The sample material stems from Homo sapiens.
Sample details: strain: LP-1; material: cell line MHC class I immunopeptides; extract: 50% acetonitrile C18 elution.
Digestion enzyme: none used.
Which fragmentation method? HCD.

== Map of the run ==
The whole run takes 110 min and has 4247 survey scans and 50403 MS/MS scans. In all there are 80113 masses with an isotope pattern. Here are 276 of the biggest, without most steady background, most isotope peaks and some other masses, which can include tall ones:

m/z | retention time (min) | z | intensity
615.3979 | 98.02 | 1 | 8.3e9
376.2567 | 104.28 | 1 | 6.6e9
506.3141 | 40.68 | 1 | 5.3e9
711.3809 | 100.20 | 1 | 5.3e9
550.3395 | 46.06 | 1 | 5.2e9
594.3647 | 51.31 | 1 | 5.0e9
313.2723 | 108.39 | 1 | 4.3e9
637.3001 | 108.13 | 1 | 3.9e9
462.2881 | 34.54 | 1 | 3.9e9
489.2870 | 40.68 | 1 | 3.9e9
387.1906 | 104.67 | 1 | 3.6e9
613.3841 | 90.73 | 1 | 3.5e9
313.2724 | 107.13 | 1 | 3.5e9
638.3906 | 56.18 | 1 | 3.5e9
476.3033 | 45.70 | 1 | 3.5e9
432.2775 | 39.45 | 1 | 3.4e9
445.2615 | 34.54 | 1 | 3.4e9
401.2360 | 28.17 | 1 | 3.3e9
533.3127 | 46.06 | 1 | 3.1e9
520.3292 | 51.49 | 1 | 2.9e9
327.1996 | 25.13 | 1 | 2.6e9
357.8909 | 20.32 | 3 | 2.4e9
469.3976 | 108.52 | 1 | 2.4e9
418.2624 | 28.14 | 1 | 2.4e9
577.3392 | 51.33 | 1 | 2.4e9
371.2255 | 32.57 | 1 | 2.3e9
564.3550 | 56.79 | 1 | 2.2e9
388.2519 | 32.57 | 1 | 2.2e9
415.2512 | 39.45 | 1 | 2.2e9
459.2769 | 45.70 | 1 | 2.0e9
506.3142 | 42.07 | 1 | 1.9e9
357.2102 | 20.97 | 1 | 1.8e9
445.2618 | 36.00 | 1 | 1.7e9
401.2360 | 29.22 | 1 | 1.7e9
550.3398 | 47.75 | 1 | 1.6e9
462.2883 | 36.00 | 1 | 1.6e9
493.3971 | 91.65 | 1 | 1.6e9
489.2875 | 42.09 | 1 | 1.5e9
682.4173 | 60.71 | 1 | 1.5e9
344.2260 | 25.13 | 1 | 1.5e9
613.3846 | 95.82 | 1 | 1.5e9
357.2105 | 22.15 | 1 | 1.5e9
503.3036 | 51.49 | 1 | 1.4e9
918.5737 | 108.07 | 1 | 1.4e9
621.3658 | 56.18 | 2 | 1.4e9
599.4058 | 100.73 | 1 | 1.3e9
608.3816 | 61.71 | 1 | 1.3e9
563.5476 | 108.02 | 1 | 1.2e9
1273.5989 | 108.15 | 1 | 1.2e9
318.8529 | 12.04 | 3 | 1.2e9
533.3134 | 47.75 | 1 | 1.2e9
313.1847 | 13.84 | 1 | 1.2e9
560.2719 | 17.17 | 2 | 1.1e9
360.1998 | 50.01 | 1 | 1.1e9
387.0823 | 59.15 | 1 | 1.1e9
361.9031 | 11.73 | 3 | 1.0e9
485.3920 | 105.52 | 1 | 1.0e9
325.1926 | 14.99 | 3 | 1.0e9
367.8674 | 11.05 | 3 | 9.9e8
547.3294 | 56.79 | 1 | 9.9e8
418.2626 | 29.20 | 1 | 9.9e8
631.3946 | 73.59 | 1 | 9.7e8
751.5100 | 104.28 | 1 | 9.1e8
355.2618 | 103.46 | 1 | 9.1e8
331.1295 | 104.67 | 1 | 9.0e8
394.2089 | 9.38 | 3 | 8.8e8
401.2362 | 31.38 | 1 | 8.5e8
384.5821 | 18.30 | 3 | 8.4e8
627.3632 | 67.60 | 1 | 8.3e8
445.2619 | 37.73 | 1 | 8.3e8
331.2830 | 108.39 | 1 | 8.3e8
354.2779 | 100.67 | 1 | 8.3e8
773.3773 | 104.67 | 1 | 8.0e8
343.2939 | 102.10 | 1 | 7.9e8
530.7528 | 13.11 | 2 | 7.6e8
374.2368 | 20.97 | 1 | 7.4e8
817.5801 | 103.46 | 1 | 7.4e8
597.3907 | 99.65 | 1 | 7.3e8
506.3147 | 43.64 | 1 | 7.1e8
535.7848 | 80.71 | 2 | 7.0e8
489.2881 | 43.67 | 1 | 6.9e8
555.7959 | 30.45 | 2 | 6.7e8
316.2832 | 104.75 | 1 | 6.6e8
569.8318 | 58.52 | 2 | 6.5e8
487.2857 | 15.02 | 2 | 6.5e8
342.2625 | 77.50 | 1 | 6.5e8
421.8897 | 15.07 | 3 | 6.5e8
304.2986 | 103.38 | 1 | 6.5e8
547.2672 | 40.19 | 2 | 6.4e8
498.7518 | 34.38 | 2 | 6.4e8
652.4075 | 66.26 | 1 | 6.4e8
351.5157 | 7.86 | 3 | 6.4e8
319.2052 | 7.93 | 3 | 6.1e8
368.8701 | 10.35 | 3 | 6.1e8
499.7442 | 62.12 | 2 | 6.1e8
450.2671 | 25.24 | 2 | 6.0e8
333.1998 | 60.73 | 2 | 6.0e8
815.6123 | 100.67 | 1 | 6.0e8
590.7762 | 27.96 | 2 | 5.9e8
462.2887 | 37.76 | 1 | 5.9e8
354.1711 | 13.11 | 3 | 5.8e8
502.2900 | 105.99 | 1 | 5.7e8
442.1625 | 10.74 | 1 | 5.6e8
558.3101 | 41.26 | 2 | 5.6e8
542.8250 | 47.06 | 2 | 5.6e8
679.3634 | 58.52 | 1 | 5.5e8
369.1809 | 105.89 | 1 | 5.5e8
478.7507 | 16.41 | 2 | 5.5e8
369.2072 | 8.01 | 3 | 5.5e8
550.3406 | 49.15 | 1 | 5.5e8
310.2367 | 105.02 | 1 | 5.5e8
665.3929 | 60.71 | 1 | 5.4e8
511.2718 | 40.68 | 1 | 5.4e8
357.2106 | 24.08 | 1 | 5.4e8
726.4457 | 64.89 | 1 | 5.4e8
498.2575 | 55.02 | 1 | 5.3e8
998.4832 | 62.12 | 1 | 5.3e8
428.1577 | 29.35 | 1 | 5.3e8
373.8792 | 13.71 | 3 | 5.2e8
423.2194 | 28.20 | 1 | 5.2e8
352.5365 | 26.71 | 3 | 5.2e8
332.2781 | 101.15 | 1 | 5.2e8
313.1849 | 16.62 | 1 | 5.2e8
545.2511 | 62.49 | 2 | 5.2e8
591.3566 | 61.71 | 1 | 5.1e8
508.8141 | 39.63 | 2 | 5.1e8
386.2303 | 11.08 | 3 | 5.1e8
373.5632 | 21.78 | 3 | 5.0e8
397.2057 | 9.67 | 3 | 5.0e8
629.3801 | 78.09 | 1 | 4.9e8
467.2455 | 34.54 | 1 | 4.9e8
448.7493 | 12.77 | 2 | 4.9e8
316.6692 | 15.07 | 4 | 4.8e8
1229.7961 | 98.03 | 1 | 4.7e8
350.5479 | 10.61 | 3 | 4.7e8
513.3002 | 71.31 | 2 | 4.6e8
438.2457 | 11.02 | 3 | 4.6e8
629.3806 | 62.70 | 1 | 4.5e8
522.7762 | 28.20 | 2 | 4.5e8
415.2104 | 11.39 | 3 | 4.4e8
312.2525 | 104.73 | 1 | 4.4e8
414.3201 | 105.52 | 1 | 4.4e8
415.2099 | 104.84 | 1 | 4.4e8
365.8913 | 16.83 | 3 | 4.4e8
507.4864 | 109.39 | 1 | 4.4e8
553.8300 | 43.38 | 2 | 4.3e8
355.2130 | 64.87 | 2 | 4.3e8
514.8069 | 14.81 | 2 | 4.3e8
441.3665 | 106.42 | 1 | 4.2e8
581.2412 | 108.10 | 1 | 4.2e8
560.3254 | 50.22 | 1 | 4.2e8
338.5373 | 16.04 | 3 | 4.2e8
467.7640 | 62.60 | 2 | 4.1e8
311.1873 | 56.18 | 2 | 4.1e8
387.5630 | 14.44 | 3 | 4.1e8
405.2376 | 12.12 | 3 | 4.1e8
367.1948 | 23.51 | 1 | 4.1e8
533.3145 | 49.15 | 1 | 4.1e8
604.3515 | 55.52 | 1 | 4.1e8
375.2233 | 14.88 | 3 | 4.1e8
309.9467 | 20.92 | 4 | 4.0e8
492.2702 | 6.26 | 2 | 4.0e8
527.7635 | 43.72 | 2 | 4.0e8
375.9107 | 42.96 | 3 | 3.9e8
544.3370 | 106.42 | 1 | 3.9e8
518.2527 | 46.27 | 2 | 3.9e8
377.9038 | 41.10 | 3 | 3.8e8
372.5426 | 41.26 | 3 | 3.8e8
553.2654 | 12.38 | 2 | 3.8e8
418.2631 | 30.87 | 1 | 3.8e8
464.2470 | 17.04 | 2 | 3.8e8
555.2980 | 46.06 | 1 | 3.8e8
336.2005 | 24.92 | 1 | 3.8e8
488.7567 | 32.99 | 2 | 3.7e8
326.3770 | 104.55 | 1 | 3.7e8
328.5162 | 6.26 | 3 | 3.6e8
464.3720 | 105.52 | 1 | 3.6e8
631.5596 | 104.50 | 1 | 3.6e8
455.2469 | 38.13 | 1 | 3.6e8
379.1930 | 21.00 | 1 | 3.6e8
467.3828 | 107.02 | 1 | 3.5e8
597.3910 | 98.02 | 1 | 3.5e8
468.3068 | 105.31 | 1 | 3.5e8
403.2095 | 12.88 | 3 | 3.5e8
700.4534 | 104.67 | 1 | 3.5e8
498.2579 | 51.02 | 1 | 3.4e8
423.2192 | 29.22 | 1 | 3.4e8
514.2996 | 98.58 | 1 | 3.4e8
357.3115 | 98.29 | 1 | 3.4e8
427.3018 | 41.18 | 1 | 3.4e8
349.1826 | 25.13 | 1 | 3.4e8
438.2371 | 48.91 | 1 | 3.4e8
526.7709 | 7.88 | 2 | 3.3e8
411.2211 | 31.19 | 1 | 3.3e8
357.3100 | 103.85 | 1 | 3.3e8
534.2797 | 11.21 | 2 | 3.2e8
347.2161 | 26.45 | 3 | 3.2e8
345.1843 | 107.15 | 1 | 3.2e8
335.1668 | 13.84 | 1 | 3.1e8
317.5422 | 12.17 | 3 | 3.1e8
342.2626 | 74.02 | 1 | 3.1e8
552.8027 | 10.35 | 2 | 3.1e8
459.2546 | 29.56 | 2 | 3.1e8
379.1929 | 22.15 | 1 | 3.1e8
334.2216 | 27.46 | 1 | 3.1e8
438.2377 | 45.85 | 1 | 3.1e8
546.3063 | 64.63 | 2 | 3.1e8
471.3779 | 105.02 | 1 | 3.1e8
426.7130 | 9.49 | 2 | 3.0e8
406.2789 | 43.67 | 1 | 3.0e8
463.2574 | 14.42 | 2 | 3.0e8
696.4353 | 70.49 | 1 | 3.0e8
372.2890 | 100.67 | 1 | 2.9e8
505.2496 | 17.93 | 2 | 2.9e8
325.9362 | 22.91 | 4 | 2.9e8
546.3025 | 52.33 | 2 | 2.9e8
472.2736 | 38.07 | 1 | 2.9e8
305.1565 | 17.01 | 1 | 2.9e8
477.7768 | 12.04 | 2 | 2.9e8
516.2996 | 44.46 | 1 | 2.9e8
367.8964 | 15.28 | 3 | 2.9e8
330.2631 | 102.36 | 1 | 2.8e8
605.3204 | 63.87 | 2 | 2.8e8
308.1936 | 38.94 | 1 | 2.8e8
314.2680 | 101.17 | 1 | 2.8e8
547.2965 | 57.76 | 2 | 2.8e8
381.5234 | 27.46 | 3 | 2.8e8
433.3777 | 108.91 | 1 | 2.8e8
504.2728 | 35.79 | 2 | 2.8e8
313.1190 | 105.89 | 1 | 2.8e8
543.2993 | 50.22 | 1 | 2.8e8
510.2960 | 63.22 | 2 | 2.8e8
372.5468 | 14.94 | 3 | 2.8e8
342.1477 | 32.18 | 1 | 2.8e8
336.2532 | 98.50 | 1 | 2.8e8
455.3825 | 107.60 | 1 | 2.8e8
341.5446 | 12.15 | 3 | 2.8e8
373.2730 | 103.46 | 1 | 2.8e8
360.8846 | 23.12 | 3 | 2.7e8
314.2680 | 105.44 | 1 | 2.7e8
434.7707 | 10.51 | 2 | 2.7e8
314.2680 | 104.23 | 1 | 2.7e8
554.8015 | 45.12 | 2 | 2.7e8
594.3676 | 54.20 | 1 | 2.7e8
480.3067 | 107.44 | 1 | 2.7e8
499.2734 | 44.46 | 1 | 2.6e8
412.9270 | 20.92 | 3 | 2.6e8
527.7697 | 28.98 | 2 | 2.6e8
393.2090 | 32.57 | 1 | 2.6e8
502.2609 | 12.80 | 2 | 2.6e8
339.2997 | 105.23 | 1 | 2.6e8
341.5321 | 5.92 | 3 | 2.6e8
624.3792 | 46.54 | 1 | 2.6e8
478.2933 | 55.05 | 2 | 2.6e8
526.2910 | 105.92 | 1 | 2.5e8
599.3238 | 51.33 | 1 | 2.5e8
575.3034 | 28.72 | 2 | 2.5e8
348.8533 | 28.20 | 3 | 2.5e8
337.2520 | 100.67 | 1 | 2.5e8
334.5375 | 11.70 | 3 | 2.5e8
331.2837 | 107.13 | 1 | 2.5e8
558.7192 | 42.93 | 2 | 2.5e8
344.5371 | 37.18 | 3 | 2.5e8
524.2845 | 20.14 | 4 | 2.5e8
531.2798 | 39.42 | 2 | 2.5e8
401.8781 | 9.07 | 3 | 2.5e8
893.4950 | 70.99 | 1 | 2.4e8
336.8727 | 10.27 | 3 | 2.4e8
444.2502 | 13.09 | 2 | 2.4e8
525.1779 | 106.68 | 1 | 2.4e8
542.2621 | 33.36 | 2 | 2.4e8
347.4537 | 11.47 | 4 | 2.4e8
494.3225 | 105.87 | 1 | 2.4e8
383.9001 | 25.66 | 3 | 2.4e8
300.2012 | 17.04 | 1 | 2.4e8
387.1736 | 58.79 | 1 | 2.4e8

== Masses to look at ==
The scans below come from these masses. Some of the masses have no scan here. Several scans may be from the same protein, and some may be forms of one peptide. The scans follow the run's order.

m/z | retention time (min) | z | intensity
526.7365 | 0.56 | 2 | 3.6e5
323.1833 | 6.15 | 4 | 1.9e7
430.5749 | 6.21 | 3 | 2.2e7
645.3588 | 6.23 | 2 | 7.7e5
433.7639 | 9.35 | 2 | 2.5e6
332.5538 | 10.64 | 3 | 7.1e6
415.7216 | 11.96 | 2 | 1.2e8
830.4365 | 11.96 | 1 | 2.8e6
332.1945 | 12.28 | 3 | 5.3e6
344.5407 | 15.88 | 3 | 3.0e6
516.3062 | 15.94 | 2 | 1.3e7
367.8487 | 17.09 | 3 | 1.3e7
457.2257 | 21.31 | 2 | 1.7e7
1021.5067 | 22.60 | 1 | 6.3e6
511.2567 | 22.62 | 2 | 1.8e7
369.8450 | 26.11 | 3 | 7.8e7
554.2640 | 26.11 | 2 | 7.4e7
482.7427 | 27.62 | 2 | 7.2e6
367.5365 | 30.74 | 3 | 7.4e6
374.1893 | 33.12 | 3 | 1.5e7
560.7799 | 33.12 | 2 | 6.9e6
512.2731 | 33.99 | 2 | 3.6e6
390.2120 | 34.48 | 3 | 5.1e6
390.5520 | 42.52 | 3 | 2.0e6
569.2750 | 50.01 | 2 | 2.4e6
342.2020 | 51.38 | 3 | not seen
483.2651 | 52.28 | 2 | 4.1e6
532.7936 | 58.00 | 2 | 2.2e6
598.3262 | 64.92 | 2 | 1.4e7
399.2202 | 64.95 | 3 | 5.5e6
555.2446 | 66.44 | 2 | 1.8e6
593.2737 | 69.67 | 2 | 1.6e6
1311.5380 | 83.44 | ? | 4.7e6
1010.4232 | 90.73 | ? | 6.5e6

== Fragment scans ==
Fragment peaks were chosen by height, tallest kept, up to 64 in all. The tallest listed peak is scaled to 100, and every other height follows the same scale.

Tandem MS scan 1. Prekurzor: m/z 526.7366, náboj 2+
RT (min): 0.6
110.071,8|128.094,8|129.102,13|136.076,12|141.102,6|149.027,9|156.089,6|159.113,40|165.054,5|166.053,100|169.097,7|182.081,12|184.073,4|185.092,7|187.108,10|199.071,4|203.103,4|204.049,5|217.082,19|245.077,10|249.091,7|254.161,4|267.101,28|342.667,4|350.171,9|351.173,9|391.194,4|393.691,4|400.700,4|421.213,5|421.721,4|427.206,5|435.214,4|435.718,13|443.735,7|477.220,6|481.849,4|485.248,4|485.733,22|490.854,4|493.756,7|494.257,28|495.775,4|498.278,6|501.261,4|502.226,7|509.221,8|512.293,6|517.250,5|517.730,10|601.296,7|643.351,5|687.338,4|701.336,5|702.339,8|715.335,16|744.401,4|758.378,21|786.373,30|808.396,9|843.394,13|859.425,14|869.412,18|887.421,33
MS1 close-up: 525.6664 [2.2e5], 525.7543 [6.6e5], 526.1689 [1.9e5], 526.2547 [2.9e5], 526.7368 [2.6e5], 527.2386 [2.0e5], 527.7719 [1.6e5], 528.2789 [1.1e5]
Best hit: DETRVNATM[+15.9949] [99%]
Source protein: Ubiquitin conjugation factor E4 B (UBE4B, O95155)
Fragment matches:
| m/z | ion |
|---|---|
| 166.053 | y1 |
| 267.101 | y2 |
| 808.396 | y7 |
| 245.077 | b2 |
| 502.226 | b4 |
| 601.296 | b5 |
| 715.335 | b6 |
| 786.373 | b7 |
| 393.691 | b7²⁺ |
| 887.421 | b8 |
| 203.103 | y2-CH4SO |
| 249.091 | y2-H2O |
| 643.351 | y6-CH4SO |
| 744.401 | y7-CH4SO |
| 869.412 | b8-H2O |
| 435.214 | b8-H2O²⁺ |
| 217.082 | a2 |
| 687.338 | a6 |
| 758.378 | a7 |
| 859.425 | a8 |
| 517.730 | p-H2O²⁺ |

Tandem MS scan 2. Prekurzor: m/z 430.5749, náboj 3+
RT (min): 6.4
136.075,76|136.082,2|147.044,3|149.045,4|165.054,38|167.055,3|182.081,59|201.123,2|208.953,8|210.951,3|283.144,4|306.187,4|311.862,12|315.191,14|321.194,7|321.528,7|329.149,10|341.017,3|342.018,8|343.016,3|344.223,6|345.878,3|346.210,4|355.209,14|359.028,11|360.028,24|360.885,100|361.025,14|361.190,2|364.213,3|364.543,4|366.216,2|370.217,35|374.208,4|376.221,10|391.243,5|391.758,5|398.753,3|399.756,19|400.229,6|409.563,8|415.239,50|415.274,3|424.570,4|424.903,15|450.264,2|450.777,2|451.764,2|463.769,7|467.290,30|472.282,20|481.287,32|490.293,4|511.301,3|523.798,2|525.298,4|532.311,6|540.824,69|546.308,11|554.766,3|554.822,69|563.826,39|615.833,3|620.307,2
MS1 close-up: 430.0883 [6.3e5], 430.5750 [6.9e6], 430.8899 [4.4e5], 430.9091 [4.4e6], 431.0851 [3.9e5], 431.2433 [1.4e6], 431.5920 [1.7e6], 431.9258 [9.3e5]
Best hit: RTRKQKYFY [98%]
Source protein: Dual specificity protein kinase CLK3 (CLK3, P49761)
Fragment matches:
| m/z | ion |
|---|---|
| 182.081 | y1 |
| 329.149 | y2 |
| 620.307 | y4 |
| 399.756 | b6²⁺ |
| 481.287 | b7²⁺ |
| 554.822 | b8²⁺ |
| 391.243 | b6-NH3²⁺ |
| 472.282 | b7-H2O²⁺ |
| 546.308 | b8-NH3²⁺ |
| 424.570 | p-H2O³⁺ |
| 424.903 | p-NH3³⁺ |
| 136.075 | imm Y |

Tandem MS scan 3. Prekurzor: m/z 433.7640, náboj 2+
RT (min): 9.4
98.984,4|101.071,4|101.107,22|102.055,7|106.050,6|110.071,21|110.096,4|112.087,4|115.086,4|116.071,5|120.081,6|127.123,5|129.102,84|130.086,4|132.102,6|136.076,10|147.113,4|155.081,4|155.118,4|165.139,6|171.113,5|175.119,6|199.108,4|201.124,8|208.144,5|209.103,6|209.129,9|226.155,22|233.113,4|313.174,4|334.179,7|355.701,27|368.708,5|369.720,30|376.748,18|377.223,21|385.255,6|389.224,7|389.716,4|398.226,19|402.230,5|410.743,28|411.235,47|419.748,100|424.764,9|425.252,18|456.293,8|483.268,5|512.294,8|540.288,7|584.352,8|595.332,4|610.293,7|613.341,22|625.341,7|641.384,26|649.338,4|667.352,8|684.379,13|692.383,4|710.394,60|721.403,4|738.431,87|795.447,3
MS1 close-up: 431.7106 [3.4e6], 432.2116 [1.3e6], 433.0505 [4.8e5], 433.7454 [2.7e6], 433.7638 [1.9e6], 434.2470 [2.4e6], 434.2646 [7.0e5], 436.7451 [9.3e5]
Best hit: KPGQAPRL [99%]
Source protein: Immunoglobulin kappa variable 3-15 (IGKV3-15, P01624) (or a close relative)
Fragment matches:
| m/z | ion |
|---|---|
| 132.102 | y1 |
| 385.255 | y3 |
| 456.293 | y4 |
| 584.352 | y5 |
| 738.431 | y7 |
| 369.720 | y7²⁺ |
| 226.155 | b2 |
| 411.235 | b4 |
| 721.403 | y7-NH3 |
| 208.144 | b2-H2O |
| 209.129 | b2-NH3 |
| 101.107 | a1 |
| 424.764 | p-H2O²⁺ |
| 425.252 | p-NH3²⁺ |
| 101.071 | imm Q |
| 112.087 | imm R-NH3 |

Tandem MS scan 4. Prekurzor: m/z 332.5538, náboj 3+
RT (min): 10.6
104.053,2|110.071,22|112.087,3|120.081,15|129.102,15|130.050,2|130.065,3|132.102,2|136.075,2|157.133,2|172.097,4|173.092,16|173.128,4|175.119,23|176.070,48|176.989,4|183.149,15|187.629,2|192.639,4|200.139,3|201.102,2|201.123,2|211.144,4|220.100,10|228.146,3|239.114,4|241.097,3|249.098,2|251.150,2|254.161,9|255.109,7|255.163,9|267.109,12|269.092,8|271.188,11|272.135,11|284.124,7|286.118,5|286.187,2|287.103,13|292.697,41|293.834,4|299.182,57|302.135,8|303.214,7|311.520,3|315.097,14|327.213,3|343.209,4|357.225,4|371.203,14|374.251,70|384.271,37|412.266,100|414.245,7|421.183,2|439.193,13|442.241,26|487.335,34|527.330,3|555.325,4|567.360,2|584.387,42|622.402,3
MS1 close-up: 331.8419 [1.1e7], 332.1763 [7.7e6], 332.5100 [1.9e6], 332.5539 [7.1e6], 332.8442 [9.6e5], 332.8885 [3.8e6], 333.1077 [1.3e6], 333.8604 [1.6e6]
Best hit: RAAIPIAKR [99%]
Source protein: Kelch-like protein 24 (KLHL24, Q6TFL4)
Fragment matches:
| m/z | ion |
|---|---|
| 175.119 | y1 |
| 303.214 | y2 |
| 374.251 | y3 |
| 187.629 | y3²⁺ |
| 487.335 | y4 |
| 584.387 | y5 |
| 292.697 | y5²⁺ |
| 228.146 | b2 |
| 299.182 | b3 |
| 412.266 | b4 |
| 255.163 | b5²⁺ |
| 622.402 | b6 |
| 286.187 | y2-NH3 |
| 357.225 | y3-NH3 |
| 567.360 | y5-NH3 |
| 271.188 | a3 |
| 384.271 | a4 |
| 183.149 | internal IP-CO |
| 200.139 | internal AK |
| 211.144 | internal IP |
| 112.087 | imm R-NH3 |

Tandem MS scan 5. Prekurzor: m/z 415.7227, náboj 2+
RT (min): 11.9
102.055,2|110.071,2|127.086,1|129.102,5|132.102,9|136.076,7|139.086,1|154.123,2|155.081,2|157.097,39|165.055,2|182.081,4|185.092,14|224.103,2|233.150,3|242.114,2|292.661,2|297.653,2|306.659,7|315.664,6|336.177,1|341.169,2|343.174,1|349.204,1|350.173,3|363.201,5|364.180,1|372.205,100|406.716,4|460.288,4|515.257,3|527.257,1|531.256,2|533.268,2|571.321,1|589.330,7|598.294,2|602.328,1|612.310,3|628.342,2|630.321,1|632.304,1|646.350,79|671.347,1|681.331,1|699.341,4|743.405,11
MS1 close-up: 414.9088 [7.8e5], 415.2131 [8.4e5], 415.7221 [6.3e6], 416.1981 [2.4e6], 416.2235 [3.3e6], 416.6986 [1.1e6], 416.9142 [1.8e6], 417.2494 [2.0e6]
Best hit: SPGERATL [99%]
Source protein: Immunoglobulin kappa variable 3-15 (IGKV3-15, P01624) (or a close relative)
Fragment matches:
| m/z | ion |
|---|---|
| 132.102 | y1 |
| 233.150 | y2 |
| 460.288 | y4 |
| 589.330 | y5 |
| 646.350 | y6 |
| 743.405 | y7 |
| 372.205 | y7²⁺ |
| 185.092 | b2 |
| 242.114 | b3 |
| 527.257 | b5 |
| 598.294 | b6 |
| 699.341 | b7 |
| 350.173 | b7²⁺ |
| 571.321 | y5-H2O |
| 628.342 | y6-H2O |
| 363.201 | y7-H2O²⁺ |
| 224.103 | b3-H2O |
| 681.331 | b7-H2O |
| 341.169 | b7-H2O²⁺ |
| 157.097 | a2 |
| 671.347 | a7 |
| 406.716 | p-H2O²⁺ |
| 127.086 | internal PG-CO |
| 155.081 | internal PG |
| 343.174 | internal GER |
| 612.310 | internal PGERAT |
| 102.055 | imm E |

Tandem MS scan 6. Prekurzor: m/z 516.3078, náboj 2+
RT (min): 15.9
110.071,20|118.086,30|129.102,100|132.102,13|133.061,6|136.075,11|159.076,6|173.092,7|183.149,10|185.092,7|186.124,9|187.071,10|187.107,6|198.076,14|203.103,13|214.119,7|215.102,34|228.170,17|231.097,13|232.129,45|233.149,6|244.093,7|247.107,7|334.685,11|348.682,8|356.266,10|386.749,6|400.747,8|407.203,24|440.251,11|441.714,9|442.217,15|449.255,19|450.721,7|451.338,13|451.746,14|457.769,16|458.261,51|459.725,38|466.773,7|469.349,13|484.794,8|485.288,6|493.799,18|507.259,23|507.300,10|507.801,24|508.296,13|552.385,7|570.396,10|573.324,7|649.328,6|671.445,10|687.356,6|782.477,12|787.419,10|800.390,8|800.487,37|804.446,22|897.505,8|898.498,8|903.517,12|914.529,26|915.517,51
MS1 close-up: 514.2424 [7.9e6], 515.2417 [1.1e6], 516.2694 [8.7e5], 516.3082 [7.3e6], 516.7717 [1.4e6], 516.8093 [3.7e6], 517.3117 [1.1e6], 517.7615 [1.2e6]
Best hit: KVKITTENV [99%]
Source protein: Kelch-like protein 24 (KLHL24, Q6TFL4)
Fragment matches:
| m/z | ion |
|---|---|
| 118.086 | y1 |
| 232.129 | y2 |
| 804.446 | y7 |
| 903.517 | y8 |
| 228.170 | b2 |
| 356.266 | b3 |
| 469.349 | b4 |
| 570.396 | b5 |
| 671.445 | b6 |
| 800.487 | b7 |
| 400.747 | b7²⁺ |
| 914.529 | b8 |
| 457.769 | b8²⁺ |
| 214.119 | y2-H2O |
| 215.102 | y2-NH3 |
| 787.419 | y7-NH3 |
| 451.338 | b4-H2O |
| 552.385 | b5-H2O |
| 782.477 | b7-H2O |
| 897.505 | b8-NH3 |
| 449.255 | b8-NH3²⁺ |
| 507.300 | p-H2O²⁺ |

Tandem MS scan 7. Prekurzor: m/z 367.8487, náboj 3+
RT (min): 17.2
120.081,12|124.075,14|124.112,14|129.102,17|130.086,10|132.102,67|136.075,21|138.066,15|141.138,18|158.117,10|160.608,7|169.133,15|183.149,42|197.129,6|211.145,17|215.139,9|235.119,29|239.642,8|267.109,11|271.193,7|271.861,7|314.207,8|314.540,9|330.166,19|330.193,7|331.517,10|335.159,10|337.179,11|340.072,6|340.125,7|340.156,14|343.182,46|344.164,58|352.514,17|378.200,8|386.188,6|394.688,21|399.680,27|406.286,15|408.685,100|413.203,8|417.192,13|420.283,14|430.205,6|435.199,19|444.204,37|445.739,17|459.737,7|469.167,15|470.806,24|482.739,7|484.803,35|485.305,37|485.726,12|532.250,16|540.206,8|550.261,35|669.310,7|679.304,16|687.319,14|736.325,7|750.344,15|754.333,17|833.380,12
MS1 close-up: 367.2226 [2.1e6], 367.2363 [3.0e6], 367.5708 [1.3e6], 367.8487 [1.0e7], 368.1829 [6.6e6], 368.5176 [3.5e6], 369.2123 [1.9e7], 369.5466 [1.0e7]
Best hit: unidentified

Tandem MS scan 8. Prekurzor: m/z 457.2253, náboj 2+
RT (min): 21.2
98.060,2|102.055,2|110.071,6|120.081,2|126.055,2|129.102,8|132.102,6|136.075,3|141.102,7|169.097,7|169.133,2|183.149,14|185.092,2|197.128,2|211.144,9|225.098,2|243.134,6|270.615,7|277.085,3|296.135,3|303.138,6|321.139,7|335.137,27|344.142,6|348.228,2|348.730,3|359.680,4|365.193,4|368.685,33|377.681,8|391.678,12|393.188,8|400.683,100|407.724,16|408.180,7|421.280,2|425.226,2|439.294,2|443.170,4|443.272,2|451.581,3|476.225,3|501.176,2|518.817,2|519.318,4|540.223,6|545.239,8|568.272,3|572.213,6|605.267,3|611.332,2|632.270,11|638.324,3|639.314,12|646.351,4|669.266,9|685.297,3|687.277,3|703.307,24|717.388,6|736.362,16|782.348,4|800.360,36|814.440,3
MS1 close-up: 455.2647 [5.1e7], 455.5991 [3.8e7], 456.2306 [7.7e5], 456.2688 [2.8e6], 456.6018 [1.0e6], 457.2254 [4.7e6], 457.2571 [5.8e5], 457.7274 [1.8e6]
Best hit: LPASHM[+15.9949]EL [99%]
Source protein: Endoplasmic reticulum mannosyl-oligosaccharide 1,2-alpha-mannosidase (MAN1B1, Q9UKM7)
Fragment matches:
| m/z | ion |
|---|---|
| 132.102 | y1 |
| 408.180 | y3 |
| 545.239 | y4 |
| 632.270 | y5 |
| 703.307 | y6 |
| 800.360 | y7 |
| 400.683 | y7²⁺ |
| 211.144 | b2 |
| 782.348 | b7 |
| 391.678 | b7²⁺ |
| 243.134 | y2-H2O |
| 568.272 | y5-CH4SO |
| 685.297 | y6-H2O |
| 736.362 | y7-CH4SO |
| 368.685 | y7-CH4SO²⁺ |
| 183.149 | a2 |
| 425.226 | p-CH4SO²⁺ |
| 141.102 | internal PA-CO |
| 169.097 | internal PA |
| 225.098 | internal SH |
| 277.085 | internal M[+15.9949]E |
| 296.135 | internal ASH |
| 393.188 | internal PASH |
| 443.170 | internal ASHM[+15.9949] |
| 501.176 | internal SHM[+15.9949]E |
| 540.223 | internal PASHM[+15.9949] |
| 669.266 | internal PASHM[+15.9949]E |
| 102.055 | imm E |
| 110.071 | imm H |

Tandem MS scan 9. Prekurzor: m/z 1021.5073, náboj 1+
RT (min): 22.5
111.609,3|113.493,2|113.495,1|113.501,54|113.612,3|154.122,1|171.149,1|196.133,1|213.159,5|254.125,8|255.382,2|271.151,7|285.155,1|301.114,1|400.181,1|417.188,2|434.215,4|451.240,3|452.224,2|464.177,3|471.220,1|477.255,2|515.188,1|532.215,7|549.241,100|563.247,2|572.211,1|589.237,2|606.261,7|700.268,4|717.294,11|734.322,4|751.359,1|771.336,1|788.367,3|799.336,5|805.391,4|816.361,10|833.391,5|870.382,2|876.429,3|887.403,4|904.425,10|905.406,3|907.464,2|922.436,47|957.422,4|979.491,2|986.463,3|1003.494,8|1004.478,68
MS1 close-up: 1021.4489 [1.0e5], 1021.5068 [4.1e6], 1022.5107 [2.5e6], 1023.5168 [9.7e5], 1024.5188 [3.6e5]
Best hit: NRYDGQVAV [99%]
Source protein: Ubiquitin-like modifier-activating enzyme 1 (UBA1, P22314)
Fragment matches:
| m/z | ion |
|---|---|
| 751.359 | y7 |
| 907.464 | y8 |
| 271.151 | b2 |
| 434.215 | b3 |
| 549.241 | b4 |
| 606.261 | b5 |
| 734.322 | b6 |
| 833.391 | b7 |
| 904.425 | b8 |
| 532.215 | b4-NH3 |
| 589.237 | b5-NH3 |
| 717.294 | b6-NH3 |
| 816.361 | b7-NH3 |
| 887.403 | b8-NH3 |
| 805.391 | a7 |
| 876.429 | a8 |
| 1003.494 | p-H2O |
| 1004.478 | p-NH3 |
| 285.155 | internal GQV |
| 301.114 | internal DGQ |
| 400.181 | internal DGQV |
| 464.177 | internal YDGQ |

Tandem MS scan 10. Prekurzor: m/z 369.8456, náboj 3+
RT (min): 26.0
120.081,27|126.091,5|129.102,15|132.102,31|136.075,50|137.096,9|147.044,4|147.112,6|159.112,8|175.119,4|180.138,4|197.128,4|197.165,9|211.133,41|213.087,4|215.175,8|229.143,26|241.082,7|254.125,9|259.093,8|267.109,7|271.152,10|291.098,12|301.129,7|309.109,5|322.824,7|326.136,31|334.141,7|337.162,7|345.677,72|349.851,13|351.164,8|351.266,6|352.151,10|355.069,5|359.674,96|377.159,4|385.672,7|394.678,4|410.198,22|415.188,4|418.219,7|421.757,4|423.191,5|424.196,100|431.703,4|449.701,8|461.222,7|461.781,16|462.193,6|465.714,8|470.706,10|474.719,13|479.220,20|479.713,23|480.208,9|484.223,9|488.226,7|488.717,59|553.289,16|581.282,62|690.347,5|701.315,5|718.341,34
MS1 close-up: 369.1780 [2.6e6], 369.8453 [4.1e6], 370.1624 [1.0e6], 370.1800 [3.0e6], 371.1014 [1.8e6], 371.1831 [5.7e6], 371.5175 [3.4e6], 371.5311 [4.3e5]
Best hit: NRFYHEEL [99%]
Source protein: Splicing factor C9orf78 (C9orf78, Q9NZ63)
Fragment matches:
| m/z | ion |
|---|---|
| 132.102 | y1 |
| 271.152 | b2 |
| 418.219 | b3 |
| 581.282 | b4 |
| 718.341 | b5 |
| 359.674 | b5²⁺ |
| 424.196 | b6²⁺ |
| 488.717 | b7²⁺ |
| 254.125 | b2-NH3 |
| 701.315 | b5-NH3 |
| 351.164 | b5-NH3²⁺ |
| 415.188 | b6-H2O²⁺ |
| 479.713 | b7-H2O²⁺ |
| 480.208 | b7-NH3²⁺ |
| 553.289 | a4 |
| 690.347 | a5 |
| 241.082 | internal EE-H2O |
| 259.093 | internal EE |
| 267.109 | internal HE |
| 301.129 | internal YH |
| 120.081 | imm F |
| 136.075 | imm Y |

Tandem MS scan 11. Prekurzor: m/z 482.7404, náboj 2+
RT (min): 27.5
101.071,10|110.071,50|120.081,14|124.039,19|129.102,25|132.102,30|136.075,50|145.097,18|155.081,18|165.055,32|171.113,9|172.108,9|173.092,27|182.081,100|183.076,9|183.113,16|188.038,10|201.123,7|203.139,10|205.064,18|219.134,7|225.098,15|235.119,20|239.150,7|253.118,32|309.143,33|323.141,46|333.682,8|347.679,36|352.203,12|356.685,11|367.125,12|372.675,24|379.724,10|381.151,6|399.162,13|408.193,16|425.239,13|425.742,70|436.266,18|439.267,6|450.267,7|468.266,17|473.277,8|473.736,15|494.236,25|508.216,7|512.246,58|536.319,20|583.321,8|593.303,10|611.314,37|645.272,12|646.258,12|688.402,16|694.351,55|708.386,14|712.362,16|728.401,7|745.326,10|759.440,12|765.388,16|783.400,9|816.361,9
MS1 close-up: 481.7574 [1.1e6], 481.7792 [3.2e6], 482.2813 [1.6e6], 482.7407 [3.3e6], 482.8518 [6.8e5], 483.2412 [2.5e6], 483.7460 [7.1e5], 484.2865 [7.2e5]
Best hit: HSSSIVTAY [99%]
Source protein: Transformation/transcription domain-associated protein (TRRAP, Q9Y4A5)
Fragment matches:
| m/z | ion |
|---|---|
| 182.081 | y1 |
| 253.118 | y2 |
| 225.098 | b2 |
| 399.162 | b4 |
| 512.246 | b5 |
| 611.314 | b6 |
| 712.362 | b7 |
| 356.685 | b7²⁺ |
| 783.400 | b8 |
| 381.151 | b4-H2O |
| 494.236 | b5-H2O |
| 593.303 | b6-H2O |
| 694.351 | b7-H2O |
| 347.679 | b7-H2O²⁺ |
| 765.388 | b8-H2O |
| 583.321 | a6 |
| 473.736 | p-H2O²⁺ |
| 145.097 | internal TA-CO |
| 155.081 | internal TA-H2O |
| 173.092 | internal TA |
| 183.113 | internal SI-H2O |
| 201.123 | internal SI |
| 110.071 | imm H |
| 136.075 | imm Y |

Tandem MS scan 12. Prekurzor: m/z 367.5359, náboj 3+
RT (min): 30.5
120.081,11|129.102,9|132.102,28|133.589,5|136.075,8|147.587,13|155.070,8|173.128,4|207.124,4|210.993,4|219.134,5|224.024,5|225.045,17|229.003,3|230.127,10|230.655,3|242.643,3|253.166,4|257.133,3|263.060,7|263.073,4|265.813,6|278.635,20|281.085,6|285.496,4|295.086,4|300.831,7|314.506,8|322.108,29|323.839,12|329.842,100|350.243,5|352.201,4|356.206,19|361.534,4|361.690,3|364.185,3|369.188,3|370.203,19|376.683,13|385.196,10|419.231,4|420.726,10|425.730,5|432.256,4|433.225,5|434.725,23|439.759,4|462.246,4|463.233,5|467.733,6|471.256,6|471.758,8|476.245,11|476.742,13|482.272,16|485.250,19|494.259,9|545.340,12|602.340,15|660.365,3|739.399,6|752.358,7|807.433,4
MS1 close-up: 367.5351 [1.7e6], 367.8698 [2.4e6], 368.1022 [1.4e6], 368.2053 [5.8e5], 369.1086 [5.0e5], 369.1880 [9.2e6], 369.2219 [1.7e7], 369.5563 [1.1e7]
Best hit: HRFDGRISI [99%]
Source protein: Voltage-dependent L-type calcium channel subunit beta-1 (CACNB1, Q02641) (or a close relative)
Fragment matches:
| m/z | ion |
|---|---|
| 132.102 | y1 |
| 219.134 | y2 |
| 545.340 | y5 |
| 660.365 | y6 |
| 807.433 | y7 |
| 482.272 | y8²⁺ |
| 147.587 | b2²⁺ |
| 278.635 | b4²⁺ |
| 385.196 | b6²⁺ |
| 485.250 | b8²⁺ |
| 752.358 | b6-NH3 |
| 376.683 | b6-NH3²⁺ |
| 433.225 | b7-NH3²⁺ |
| 476.245 | b8-H2O²⁺ |
| 476.742 | b8-NH3²⁺ |
| 361.534 | p-H2O³⁺ |
| 120.081 | imm F |

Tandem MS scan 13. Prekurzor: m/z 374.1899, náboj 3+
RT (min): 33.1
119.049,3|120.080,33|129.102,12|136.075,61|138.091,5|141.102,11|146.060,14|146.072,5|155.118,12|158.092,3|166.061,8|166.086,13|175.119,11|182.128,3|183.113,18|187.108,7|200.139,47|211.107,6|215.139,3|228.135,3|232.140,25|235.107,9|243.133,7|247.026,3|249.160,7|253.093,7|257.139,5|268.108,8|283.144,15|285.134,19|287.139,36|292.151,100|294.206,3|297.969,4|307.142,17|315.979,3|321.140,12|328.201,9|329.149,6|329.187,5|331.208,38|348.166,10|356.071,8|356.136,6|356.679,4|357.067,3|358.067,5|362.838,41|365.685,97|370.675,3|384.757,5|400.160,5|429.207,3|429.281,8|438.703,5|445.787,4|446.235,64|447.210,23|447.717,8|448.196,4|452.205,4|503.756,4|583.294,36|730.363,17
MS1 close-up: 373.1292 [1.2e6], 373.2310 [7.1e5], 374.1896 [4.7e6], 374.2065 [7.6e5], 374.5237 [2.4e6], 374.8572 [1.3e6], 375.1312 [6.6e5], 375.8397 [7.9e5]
Best hit: NLYFHDVGR [99%]
Source protein: Transmembrane protein 243 (TMEM243, Q9BU79)
Fragment matches:
| m/z | ion |
|---|---|
| 175.119 | y1 |
| 232.140 | y2 |
| 331.208 | y3 |
| 446.235 | y4 |
| 583.294 | y5 |
| 292.151 | y5²⁺ |
| 730.363 | y6 |
| 365.685 | y6²⁺ |
| 503.756 | y8²⁺ |
| 228.135 | b2 |
| 158.092 | y1-NH3 |
| 429.207 | y4-NH3 |
| 283.144 | y5-H2O²⁺ |
| 356.679 | y6-H2O²⁺ |
| 438.703 | y7-NH3²⁺ |
| 211.107 | b2-NH3 |
| 200.139 | a2 |
| 253.093 | internal HD |
| 257.139 | internal FH-CO |
| 285.134 | internal FH |
| 400.160 | internal FHD |
| 448.196 | internal YFH |
| 120.080 | imm F |
| 136.075 | imm Y |

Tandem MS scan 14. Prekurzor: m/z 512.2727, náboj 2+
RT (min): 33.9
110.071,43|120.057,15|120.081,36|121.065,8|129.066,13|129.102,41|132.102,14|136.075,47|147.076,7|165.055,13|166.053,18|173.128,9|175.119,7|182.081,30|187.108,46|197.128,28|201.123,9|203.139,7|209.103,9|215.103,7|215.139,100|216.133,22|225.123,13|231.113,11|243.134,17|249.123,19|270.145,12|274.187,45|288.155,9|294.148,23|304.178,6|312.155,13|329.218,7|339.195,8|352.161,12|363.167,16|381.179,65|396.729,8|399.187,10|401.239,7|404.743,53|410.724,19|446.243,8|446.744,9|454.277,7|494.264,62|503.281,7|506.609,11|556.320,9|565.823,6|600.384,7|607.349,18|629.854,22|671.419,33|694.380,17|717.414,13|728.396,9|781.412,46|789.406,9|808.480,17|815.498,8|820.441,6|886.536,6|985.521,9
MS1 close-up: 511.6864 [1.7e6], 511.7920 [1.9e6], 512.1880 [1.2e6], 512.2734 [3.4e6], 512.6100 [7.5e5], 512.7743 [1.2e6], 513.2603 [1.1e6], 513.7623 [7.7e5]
Best hit: EISSIISKM[+15.9949] [99%]
Source protein: Transcription elongation factor, mitochondrial (TEFM, Q96QE5)
Fragment matches:
| m/z | ion |
|---|---|
| 166.053 | y1 |
| 294.148 | y2 |
| 381.179 | y3 |
| 494.264 | y4 |
| 607.349 | y5 |
| 304.178 | y5²⁺ |
| 694.380 | y6 |
| 781.412 | y7 |
| 243.134 | b2 |
| 363.167 | y3-H2O |
| 717.414 | y7-CH4SO |
| 225.123 | b2-H2O |
| 312.155 | b3-H2O |
| 399.187 | b4-H2O |
| 215.139 | a2 |
| 270.145 | internal ISS-H2O |
| 288.155 | internal ISS |
| 329.218 | internal ISK |
| 401.239 | internal ISSI |
Looks chimeric with: DVHARLQAL/2 at m/z 511.79, with y1 132.102, y2 203.139, b2 215.103, b3 352.161, y5 600.384, y6 671.419, y7 808.480, b7 820.441

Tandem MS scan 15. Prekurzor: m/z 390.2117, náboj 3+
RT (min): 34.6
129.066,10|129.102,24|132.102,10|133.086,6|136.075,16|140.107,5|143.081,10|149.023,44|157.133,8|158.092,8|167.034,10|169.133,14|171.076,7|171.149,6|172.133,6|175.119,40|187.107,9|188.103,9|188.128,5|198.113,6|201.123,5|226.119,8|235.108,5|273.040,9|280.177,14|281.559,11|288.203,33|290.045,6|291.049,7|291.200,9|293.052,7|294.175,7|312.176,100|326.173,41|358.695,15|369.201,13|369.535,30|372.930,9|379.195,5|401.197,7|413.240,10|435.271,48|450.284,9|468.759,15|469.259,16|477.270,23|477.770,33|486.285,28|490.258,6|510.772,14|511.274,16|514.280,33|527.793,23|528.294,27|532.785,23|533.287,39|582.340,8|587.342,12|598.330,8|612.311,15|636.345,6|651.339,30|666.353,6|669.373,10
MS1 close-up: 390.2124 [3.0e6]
Best hit: NTQRSFFLR [99%]
Source protein: Hypoxia-inducible factor 1-alpha (HIF1A, Q16665)
Fragment matches:
| m/z | ion |
|---|---|
| 175.119 | y1 |
| 288.203 | y2 |
| 435.271 | y3 |
| 582.340 | y4 |
| 669.373 | y5 |
| 413.240 | y6²⁺ |
| 477.270 | y7²⁺ |
| 527.793 | y8²⁺ |
| 158.092 | y1-NH3 |
| 468.759 | y7-NH3²⁺ |
| 188.103 | a2 |
| 469.259 | y7-NH3²⁺ iso1 |
| 528.294 | y8²⁺ iso1 |

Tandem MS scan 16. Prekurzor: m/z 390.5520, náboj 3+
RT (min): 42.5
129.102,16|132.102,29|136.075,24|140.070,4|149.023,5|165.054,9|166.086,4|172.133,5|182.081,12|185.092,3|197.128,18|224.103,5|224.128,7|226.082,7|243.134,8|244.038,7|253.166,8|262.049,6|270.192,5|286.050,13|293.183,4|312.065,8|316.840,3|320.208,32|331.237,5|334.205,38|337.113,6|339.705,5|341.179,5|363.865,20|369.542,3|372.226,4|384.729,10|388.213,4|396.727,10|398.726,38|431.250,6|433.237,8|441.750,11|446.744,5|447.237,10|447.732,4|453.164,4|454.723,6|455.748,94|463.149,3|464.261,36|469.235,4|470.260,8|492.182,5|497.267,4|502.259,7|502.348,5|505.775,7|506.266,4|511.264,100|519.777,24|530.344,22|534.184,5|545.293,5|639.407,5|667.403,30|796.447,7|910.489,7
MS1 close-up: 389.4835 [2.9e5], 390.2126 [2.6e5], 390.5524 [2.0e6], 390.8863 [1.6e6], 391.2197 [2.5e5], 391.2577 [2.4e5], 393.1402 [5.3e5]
Best hit: LRFLHENQL [99%]
Source protein: Dual specificity protein kinase CLK3 (CLK3, P49761)
Fragment matches:
| m/z | ion |
|---|---|
| 132.102 | y1 |
| 270.192 | b2 |
| 530.344 | b4 |
| 667.403 | b5 |
| 334.205 | b5²⁺ |
| 796.447 | b6 |
| 398.726 | b6²⁺ |
| 910.489 | b7 |
| 455.748 | b7²⁺ |
| 519.777 | b8²⁺ |
| 243.134 | y2-NH3 |
| 253.166 | b2-NH3 |
| 446.744 | b7-H2O²⁺ |
| 447.237 | b7-NH3²⁺ |
| 511.264 | b8-NH3²⁺ |
| 502.348 | a4 |
| 639.407 | a5 |

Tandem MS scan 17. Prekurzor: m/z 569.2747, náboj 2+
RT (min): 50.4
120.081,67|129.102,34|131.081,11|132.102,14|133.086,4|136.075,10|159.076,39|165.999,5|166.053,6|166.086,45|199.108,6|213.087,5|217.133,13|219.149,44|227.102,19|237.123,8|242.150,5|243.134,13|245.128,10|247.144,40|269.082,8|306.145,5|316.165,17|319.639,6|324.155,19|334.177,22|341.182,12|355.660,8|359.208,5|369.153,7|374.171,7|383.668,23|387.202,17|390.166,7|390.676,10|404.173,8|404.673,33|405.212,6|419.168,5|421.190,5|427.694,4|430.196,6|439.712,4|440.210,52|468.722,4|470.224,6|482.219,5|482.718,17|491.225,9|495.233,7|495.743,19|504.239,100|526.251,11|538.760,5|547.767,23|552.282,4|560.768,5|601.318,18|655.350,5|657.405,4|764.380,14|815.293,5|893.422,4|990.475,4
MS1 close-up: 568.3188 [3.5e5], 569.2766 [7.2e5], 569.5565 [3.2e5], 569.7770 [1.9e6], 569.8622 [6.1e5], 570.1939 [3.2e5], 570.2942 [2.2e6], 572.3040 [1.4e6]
Best hit: unknown

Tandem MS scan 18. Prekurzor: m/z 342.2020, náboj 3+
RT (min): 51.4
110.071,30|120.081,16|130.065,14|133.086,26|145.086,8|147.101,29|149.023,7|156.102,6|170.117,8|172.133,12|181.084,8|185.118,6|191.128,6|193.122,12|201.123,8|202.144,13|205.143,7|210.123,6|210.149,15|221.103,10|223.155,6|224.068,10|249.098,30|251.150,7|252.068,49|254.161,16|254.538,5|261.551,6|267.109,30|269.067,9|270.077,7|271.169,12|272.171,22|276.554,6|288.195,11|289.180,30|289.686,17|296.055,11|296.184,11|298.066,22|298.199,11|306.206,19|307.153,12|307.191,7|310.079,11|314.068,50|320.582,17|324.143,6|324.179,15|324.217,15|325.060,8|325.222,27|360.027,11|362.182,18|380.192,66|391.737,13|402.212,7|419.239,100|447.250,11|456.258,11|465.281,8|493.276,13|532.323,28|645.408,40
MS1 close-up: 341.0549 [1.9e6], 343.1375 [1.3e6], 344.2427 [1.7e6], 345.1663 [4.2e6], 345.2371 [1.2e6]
Best hit: LEHIIPRF [95%]
Source protein: Transformation/transcription domain-associated protein (TRRAP, Q9Y4A5)
Fragment matches:
| m/z | ion |
|---|---|
| 419.239 | y3 |
| 210.123 | y3²⁺ |
| 532.323 | y4 |
| 645.408 | y5 |
| 391.737 | y6²⁺ |
| 456.258 | y7²⁺ |
| 380.192 | b3 |
| 493.276 | b4 |
| 402.212 | y3-NH3 |
| 447.250 | y7-H2O²⁺ |
| 362.182 | b3-H2O |
| 465.281 | a4 |
| 110.071 | imm H |
| 120.081 | imm F |

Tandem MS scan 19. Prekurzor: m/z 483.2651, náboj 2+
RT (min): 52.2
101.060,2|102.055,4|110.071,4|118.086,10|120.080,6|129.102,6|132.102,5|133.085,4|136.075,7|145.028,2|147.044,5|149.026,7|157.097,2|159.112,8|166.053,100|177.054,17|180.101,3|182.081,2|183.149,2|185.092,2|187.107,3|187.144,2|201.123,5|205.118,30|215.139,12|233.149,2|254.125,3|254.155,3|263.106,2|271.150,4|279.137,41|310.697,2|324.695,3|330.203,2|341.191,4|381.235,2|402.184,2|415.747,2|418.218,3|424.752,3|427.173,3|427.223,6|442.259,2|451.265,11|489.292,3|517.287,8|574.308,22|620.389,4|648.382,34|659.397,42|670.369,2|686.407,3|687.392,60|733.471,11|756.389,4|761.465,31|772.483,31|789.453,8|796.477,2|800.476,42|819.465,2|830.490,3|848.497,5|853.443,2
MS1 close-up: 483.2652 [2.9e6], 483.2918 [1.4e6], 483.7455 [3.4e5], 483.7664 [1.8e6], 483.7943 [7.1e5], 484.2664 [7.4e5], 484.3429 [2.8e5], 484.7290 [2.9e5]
Best hit: NRFVGILM[+15.9949] [99%]
Source protein: Transmembrane 9 superfamily member 4 (TM9SF4, Q92544)
Fragment matches:
| m/z | ion |
|---|---|
| 166.053 | y1 |
| 279.137 | y2 |
| 271.150 | b2 |
| 418.218 | b3 |
| 517.287 | b4 |
| 574.308 | b5 |
| 687.392 | b6 |
| 800.476 | b7 |
| 102.055 | y1-CH4SO |
| 215.139 | y2-CH4SO |
| 254.125 | b2-NH3 |
| 670.369 | b6-NH3 |
| 489.292 | a4 |
| 659.397 | a6 |
| 772.483 | a7 |
| 451.265 | p-CH4SO²⁺ |
| 129.102 | internal VG-CO |
| 157.097 | internal VG |
| 120.080 | imm F |

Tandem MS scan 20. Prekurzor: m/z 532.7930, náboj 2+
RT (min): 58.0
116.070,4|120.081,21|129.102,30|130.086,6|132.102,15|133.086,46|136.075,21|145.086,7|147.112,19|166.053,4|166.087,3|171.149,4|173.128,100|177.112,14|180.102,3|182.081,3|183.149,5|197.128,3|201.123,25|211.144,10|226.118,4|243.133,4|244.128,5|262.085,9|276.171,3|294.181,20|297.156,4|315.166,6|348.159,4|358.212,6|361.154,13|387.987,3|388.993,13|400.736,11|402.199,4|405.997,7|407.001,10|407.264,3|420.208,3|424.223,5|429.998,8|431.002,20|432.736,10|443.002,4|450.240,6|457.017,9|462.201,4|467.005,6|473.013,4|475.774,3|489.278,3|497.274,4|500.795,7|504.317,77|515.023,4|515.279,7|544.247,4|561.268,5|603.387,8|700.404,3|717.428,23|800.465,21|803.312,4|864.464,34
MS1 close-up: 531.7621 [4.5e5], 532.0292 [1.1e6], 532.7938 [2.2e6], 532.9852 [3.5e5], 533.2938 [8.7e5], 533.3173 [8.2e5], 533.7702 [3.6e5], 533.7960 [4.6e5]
Best hit: SLM[+15.9949]NVPLFK [99%]
Source protein: Transcription elongation factor, mitochondrial (TEFM, Q96QE5)
Fragment matches:
| m/z | ion |
|---|---|
| 147.112 | y1 |
| 294.181 | y2 |
| 407.264 | y3 |
| 504.317 | y4 |
| 603.387 | y5 |
| 717.428 | y6 |
| 864.464 | y7 |
| 432.736 | y7²⁺ |
| 489.278 | y8²⁺ |
| 201.123 | b2 |
| 348.159 | b3 |
| 462.201 | b4 |
| 561.268 | b5 |
| 129.102 | y1-H2O |
| 130.086 | y1-NH3 |
| 276.171 | y2-H2O |
| 700.404 | y6-NH3 |
| 800.465 | y7-CH4SO |
| 400.736 | y7-CH4SO²⁺ |
| 424.223 | y7-NH3²⁺ |
| 497.274 | b5-CH4SO |
| 544.247 | b5-NH3 |
| 173.128 | a2 |
| 500.795 | p-CH4SO²⁺ |
| 183.149 | internal PL-CO |
| 197.128 | internal VP |
| 211.144 | internal PL |
| 262.085 | internal M[+15.9949]N |
| 358.212 | internal PLF |
| 361.154 | internal M[+15.9949]NV |
| 120.081 | imm F |

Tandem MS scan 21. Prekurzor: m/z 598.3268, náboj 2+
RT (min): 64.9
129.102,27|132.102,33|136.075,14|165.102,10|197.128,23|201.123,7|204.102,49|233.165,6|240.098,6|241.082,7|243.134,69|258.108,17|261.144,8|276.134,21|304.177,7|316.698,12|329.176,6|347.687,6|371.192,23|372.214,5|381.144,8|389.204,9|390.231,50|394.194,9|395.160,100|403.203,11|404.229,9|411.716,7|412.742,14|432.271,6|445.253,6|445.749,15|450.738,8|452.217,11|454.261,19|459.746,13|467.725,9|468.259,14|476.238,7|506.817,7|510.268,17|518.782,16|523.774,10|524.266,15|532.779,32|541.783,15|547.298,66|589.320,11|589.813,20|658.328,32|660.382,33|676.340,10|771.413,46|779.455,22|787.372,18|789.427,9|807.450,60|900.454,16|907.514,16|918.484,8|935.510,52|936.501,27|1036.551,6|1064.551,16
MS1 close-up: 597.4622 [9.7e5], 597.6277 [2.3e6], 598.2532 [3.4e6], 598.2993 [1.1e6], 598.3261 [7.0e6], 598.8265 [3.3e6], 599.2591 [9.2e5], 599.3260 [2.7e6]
Best hit: RFKDIFQEI [99%]
Source protein: Isocitrate dehydrogenase [NADP], mitochondrial (IDH2, P48735) (or a close relative)
Fragment matches:
| m/z | ion |
|---|---|
| 132.102 | y1 |
| 261.144 | y2 |
| 389.204 | y3 |
| 304.177 | b2 |
| 432.271 | b3 |
| 547.298 | b4 |
| 660.382 | b5 |
| 807.450 | b6 |
| 404.229 | b6²⁺ |
| 935.510 | b7 |
| 468.259 | b7²⁺ |
| 1064.551 | b8 |
| 532.779 | b8²⁺ |
| 243.134 | y2-H2O |
| 371.192 | y3-H2O |
| 918.484 | b7-NH3 |
| 459.746 | b7-NH3²⁺ |
| 523.774 | b8-H2O²⁺ |
| 524.266 | b8-NH3²⁺ |
| 779.455 | a6 |
| 907.514 | a7 |
| 1036.551 | a8 |
| 589.320 | p-H2O²⁺ |
| 589.813 | p-NH3²⁺ |
| 240.098 | internal QE-H2O |
| 258.108 | internal QE |
| 276.134 | internal FQ |

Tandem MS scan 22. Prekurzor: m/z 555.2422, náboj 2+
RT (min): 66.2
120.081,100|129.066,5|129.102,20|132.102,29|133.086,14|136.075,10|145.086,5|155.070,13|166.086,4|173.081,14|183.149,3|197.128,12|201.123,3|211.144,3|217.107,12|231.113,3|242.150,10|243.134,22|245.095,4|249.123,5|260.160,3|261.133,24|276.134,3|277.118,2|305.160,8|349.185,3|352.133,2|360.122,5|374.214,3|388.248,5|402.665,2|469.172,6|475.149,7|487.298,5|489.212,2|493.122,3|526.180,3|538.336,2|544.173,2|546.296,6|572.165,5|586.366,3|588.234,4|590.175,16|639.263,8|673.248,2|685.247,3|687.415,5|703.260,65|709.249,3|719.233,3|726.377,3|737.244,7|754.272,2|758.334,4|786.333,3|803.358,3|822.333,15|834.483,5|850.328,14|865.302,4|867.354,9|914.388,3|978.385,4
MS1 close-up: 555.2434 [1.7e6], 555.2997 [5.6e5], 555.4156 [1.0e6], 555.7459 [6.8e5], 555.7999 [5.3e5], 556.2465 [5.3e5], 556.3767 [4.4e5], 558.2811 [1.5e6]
Best hit: IPM[+15.9949]DDDFQL [98%]
Source protein: Hypoxia-inducible factor 1-alpha (HIF1A, Q16665)
Fragment matches:
| m/z | ion |
|---|---|
| 132.102 | y1 |
| 260.160 | y2 |
| 211.144 | b2 |
| 588.234 | b5 |
| 703.260 | b6 |
| 850.328 | b7 |
| 978.385 | b8 |
| 242.150 | y2-H2O |
| 243.134 | y2-NH3 |
| 639.263 | b6-CH4SO |
| 685.247 | b6-H2O |
| 786.333 | b7-CH4SO |
| 914.388 | b8-CH4SO |
| 183.149 | a2 |
| 822.333 | a7 |
| 245.095 | internal PM[+15.9949] |
| 276.134 | internal FQ |
| 360.122 | internal PM[+15.9949]D |
| 475.149 | internal PM[+15.9949]DD |
| 493.122 | internal M[+15.9949]DDD |
| 590.175 | internal PM[+15.9949]DDD |
| 737.244 | internal PM[+15.9949]DDDF |
| 120.081 | imm F |

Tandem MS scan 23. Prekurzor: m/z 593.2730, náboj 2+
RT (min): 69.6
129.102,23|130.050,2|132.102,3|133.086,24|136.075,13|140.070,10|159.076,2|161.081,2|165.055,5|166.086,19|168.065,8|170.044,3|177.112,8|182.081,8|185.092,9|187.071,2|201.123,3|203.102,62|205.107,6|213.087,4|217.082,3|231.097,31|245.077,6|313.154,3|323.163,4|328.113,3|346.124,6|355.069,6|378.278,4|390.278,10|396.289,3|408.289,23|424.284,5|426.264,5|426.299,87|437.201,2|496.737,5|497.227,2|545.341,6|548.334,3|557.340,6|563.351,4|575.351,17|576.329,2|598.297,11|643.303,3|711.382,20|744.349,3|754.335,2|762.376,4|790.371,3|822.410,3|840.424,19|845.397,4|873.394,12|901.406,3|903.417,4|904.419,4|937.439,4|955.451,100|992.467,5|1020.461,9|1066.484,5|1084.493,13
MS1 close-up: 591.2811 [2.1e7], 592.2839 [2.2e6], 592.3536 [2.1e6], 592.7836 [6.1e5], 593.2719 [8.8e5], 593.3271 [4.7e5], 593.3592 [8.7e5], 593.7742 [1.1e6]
Best hit: TEDELREFF [99%]
Source protein: TAR DNA-binding protein 43 (TARDBP, Q13148)
Fragment matches:
| m/z | ion |
|---|---|
| 166.086 | y1 |
| 313.154 | y2 |
| 598.297 | y4 |
| 711.382 | y5 |
| 840.424 | y6 |
| 955.451 | y7 |
| 1084.493 | y8 |
| 231.097 | b2 |
| 346.124 | b3 |
| 744.349 | b6 |
| 873.394 | b7 |
| 437.201 | b7²⁺ |
| 1020.461 | b8 |
| 822.410 | y6-H2O |
| 937.439 | y7-H2O |
| 1066.484 | y8-H2O |
| 213.087 | b2-H2O |
| 328.113 | b3-H2O |
| 203.102 | a2 |
| 845.397 | a7 |
| 992.467 | a8 |
| 217.082 | internal ED-CO |
| 245.077 | internal ED |

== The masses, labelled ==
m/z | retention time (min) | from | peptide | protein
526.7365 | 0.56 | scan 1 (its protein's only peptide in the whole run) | DETRVNATM[+15.9949] | UBE4B (rests on one peptide)
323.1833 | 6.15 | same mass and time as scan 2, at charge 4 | RTRKQKYFY | CLK3
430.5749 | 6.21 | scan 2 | RTRKQKYFY | CLK3
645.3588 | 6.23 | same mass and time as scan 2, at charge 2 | RTRKQKYFY | CLK3
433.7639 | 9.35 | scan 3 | KPGQAPRL | IGKV3-15 (or a close relative)
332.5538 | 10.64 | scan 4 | RAAIPIAKR | KLHL24
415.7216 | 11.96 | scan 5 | SPGERATL | IGKV3-15 (or a close relative)
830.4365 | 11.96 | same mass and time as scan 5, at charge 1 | SPGERATL | IGKV3-15 (or a close relative)
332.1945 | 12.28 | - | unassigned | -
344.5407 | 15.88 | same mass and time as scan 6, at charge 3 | KVKITTENV | KLHL24
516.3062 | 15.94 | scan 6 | KVKITTENV | KLHL24
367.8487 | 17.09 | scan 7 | unassigned | -
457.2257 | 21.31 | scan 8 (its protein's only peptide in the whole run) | LPASHM[+15.9949]EL | MAN1B1 (rests on one peptide)
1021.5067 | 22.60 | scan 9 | NRYDGQVAV | UBA1
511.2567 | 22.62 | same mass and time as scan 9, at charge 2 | NRYDGQVAV | UBA1
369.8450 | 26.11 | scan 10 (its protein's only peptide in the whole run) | NRFYHEEL | C9orf78 (rests on one peptide)
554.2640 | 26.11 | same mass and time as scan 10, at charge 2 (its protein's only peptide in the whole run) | NRFYHEEL | C9orf78 (rests on one peptide)
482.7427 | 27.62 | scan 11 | HSSSIVTAY | TRRAP
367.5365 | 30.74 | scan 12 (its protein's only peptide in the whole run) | HRFDGRISI | CACNB1 (or a close relative) (rests on one peptide)
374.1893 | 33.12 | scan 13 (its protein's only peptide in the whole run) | NLYFHDVGR | TMEM243 (rests on one peptide)
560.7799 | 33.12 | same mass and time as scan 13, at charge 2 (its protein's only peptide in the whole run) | NLYFHDVGR | TMEM243 (rests on one peptide)
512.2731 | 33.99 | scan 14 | EISSIISKM[+15.9949] | TEFM
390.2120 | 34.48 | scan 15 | NTQRSFFLR | HIF1A
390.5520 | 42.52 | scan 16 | LRFLHENQL | CLK3
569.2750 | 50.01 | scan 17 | unassigned | -
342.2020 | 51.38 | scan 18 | LEHIIPRF | TRRAP
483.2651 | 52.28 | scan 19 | NRFVGILM[+15.9949] | TM9SF4
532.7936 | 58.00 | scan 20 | SLM[+15.9949]NVPLFK | TEFM
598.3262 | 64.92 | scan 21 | RFKDIFQEI | IDH2 (or a close relative)
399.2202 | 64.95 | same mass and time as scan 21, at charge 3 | RFKDIFQEI | IDH2 (or a close relative)
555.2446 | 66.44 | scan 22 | IPM[+15.9949]DDDFQL | HIF1A
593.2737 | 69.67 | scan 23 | TEDELREFF | TARDBP
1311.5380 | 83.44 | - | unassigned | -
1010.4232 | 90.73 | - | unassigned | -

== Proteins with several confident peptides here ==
- Scans 2 and 16: 2 peptides of Dual specificity protein kinase CLK3 (CLK3, P49761). These scans cover residues 271-279 and 400-408 of its 490 residues.
- Scans 3 and 5: 2 peptides of Immunoglobulin kappa variable 3-15 (IGKV3-15, P01624). These scans cover residues 34-41 and 59-66 of its 115 residues. Each could also come from a close relative.
- Scans 4 and 6: 2 peptides of Kelch-like protein 24 (KLHL24, Q6TFL4). These scans cover residues 128-136 and 485-493 of its 600 residues.
- Scans 11 and 18: 2 peptides of Transformation/transcription domain-associated protein (TRRAP, Q9Y4A5). These scans cover residues 62-69 and 3009-3017 of its 3859 residues.
- Scans 14 and 20: 2 peptides of Transcription elongation factor, mitochondrial (TEFM, Q96QE5). These scans cover residues 114-122 and 215-223 of its 360 residues.
- Scans 15 and 22: 2 peptides of Hypoxia-inducible factor 1-alpha (HIF1A, Q16665). These scans cover residues 162-170 and 566-574 of its 826 residues.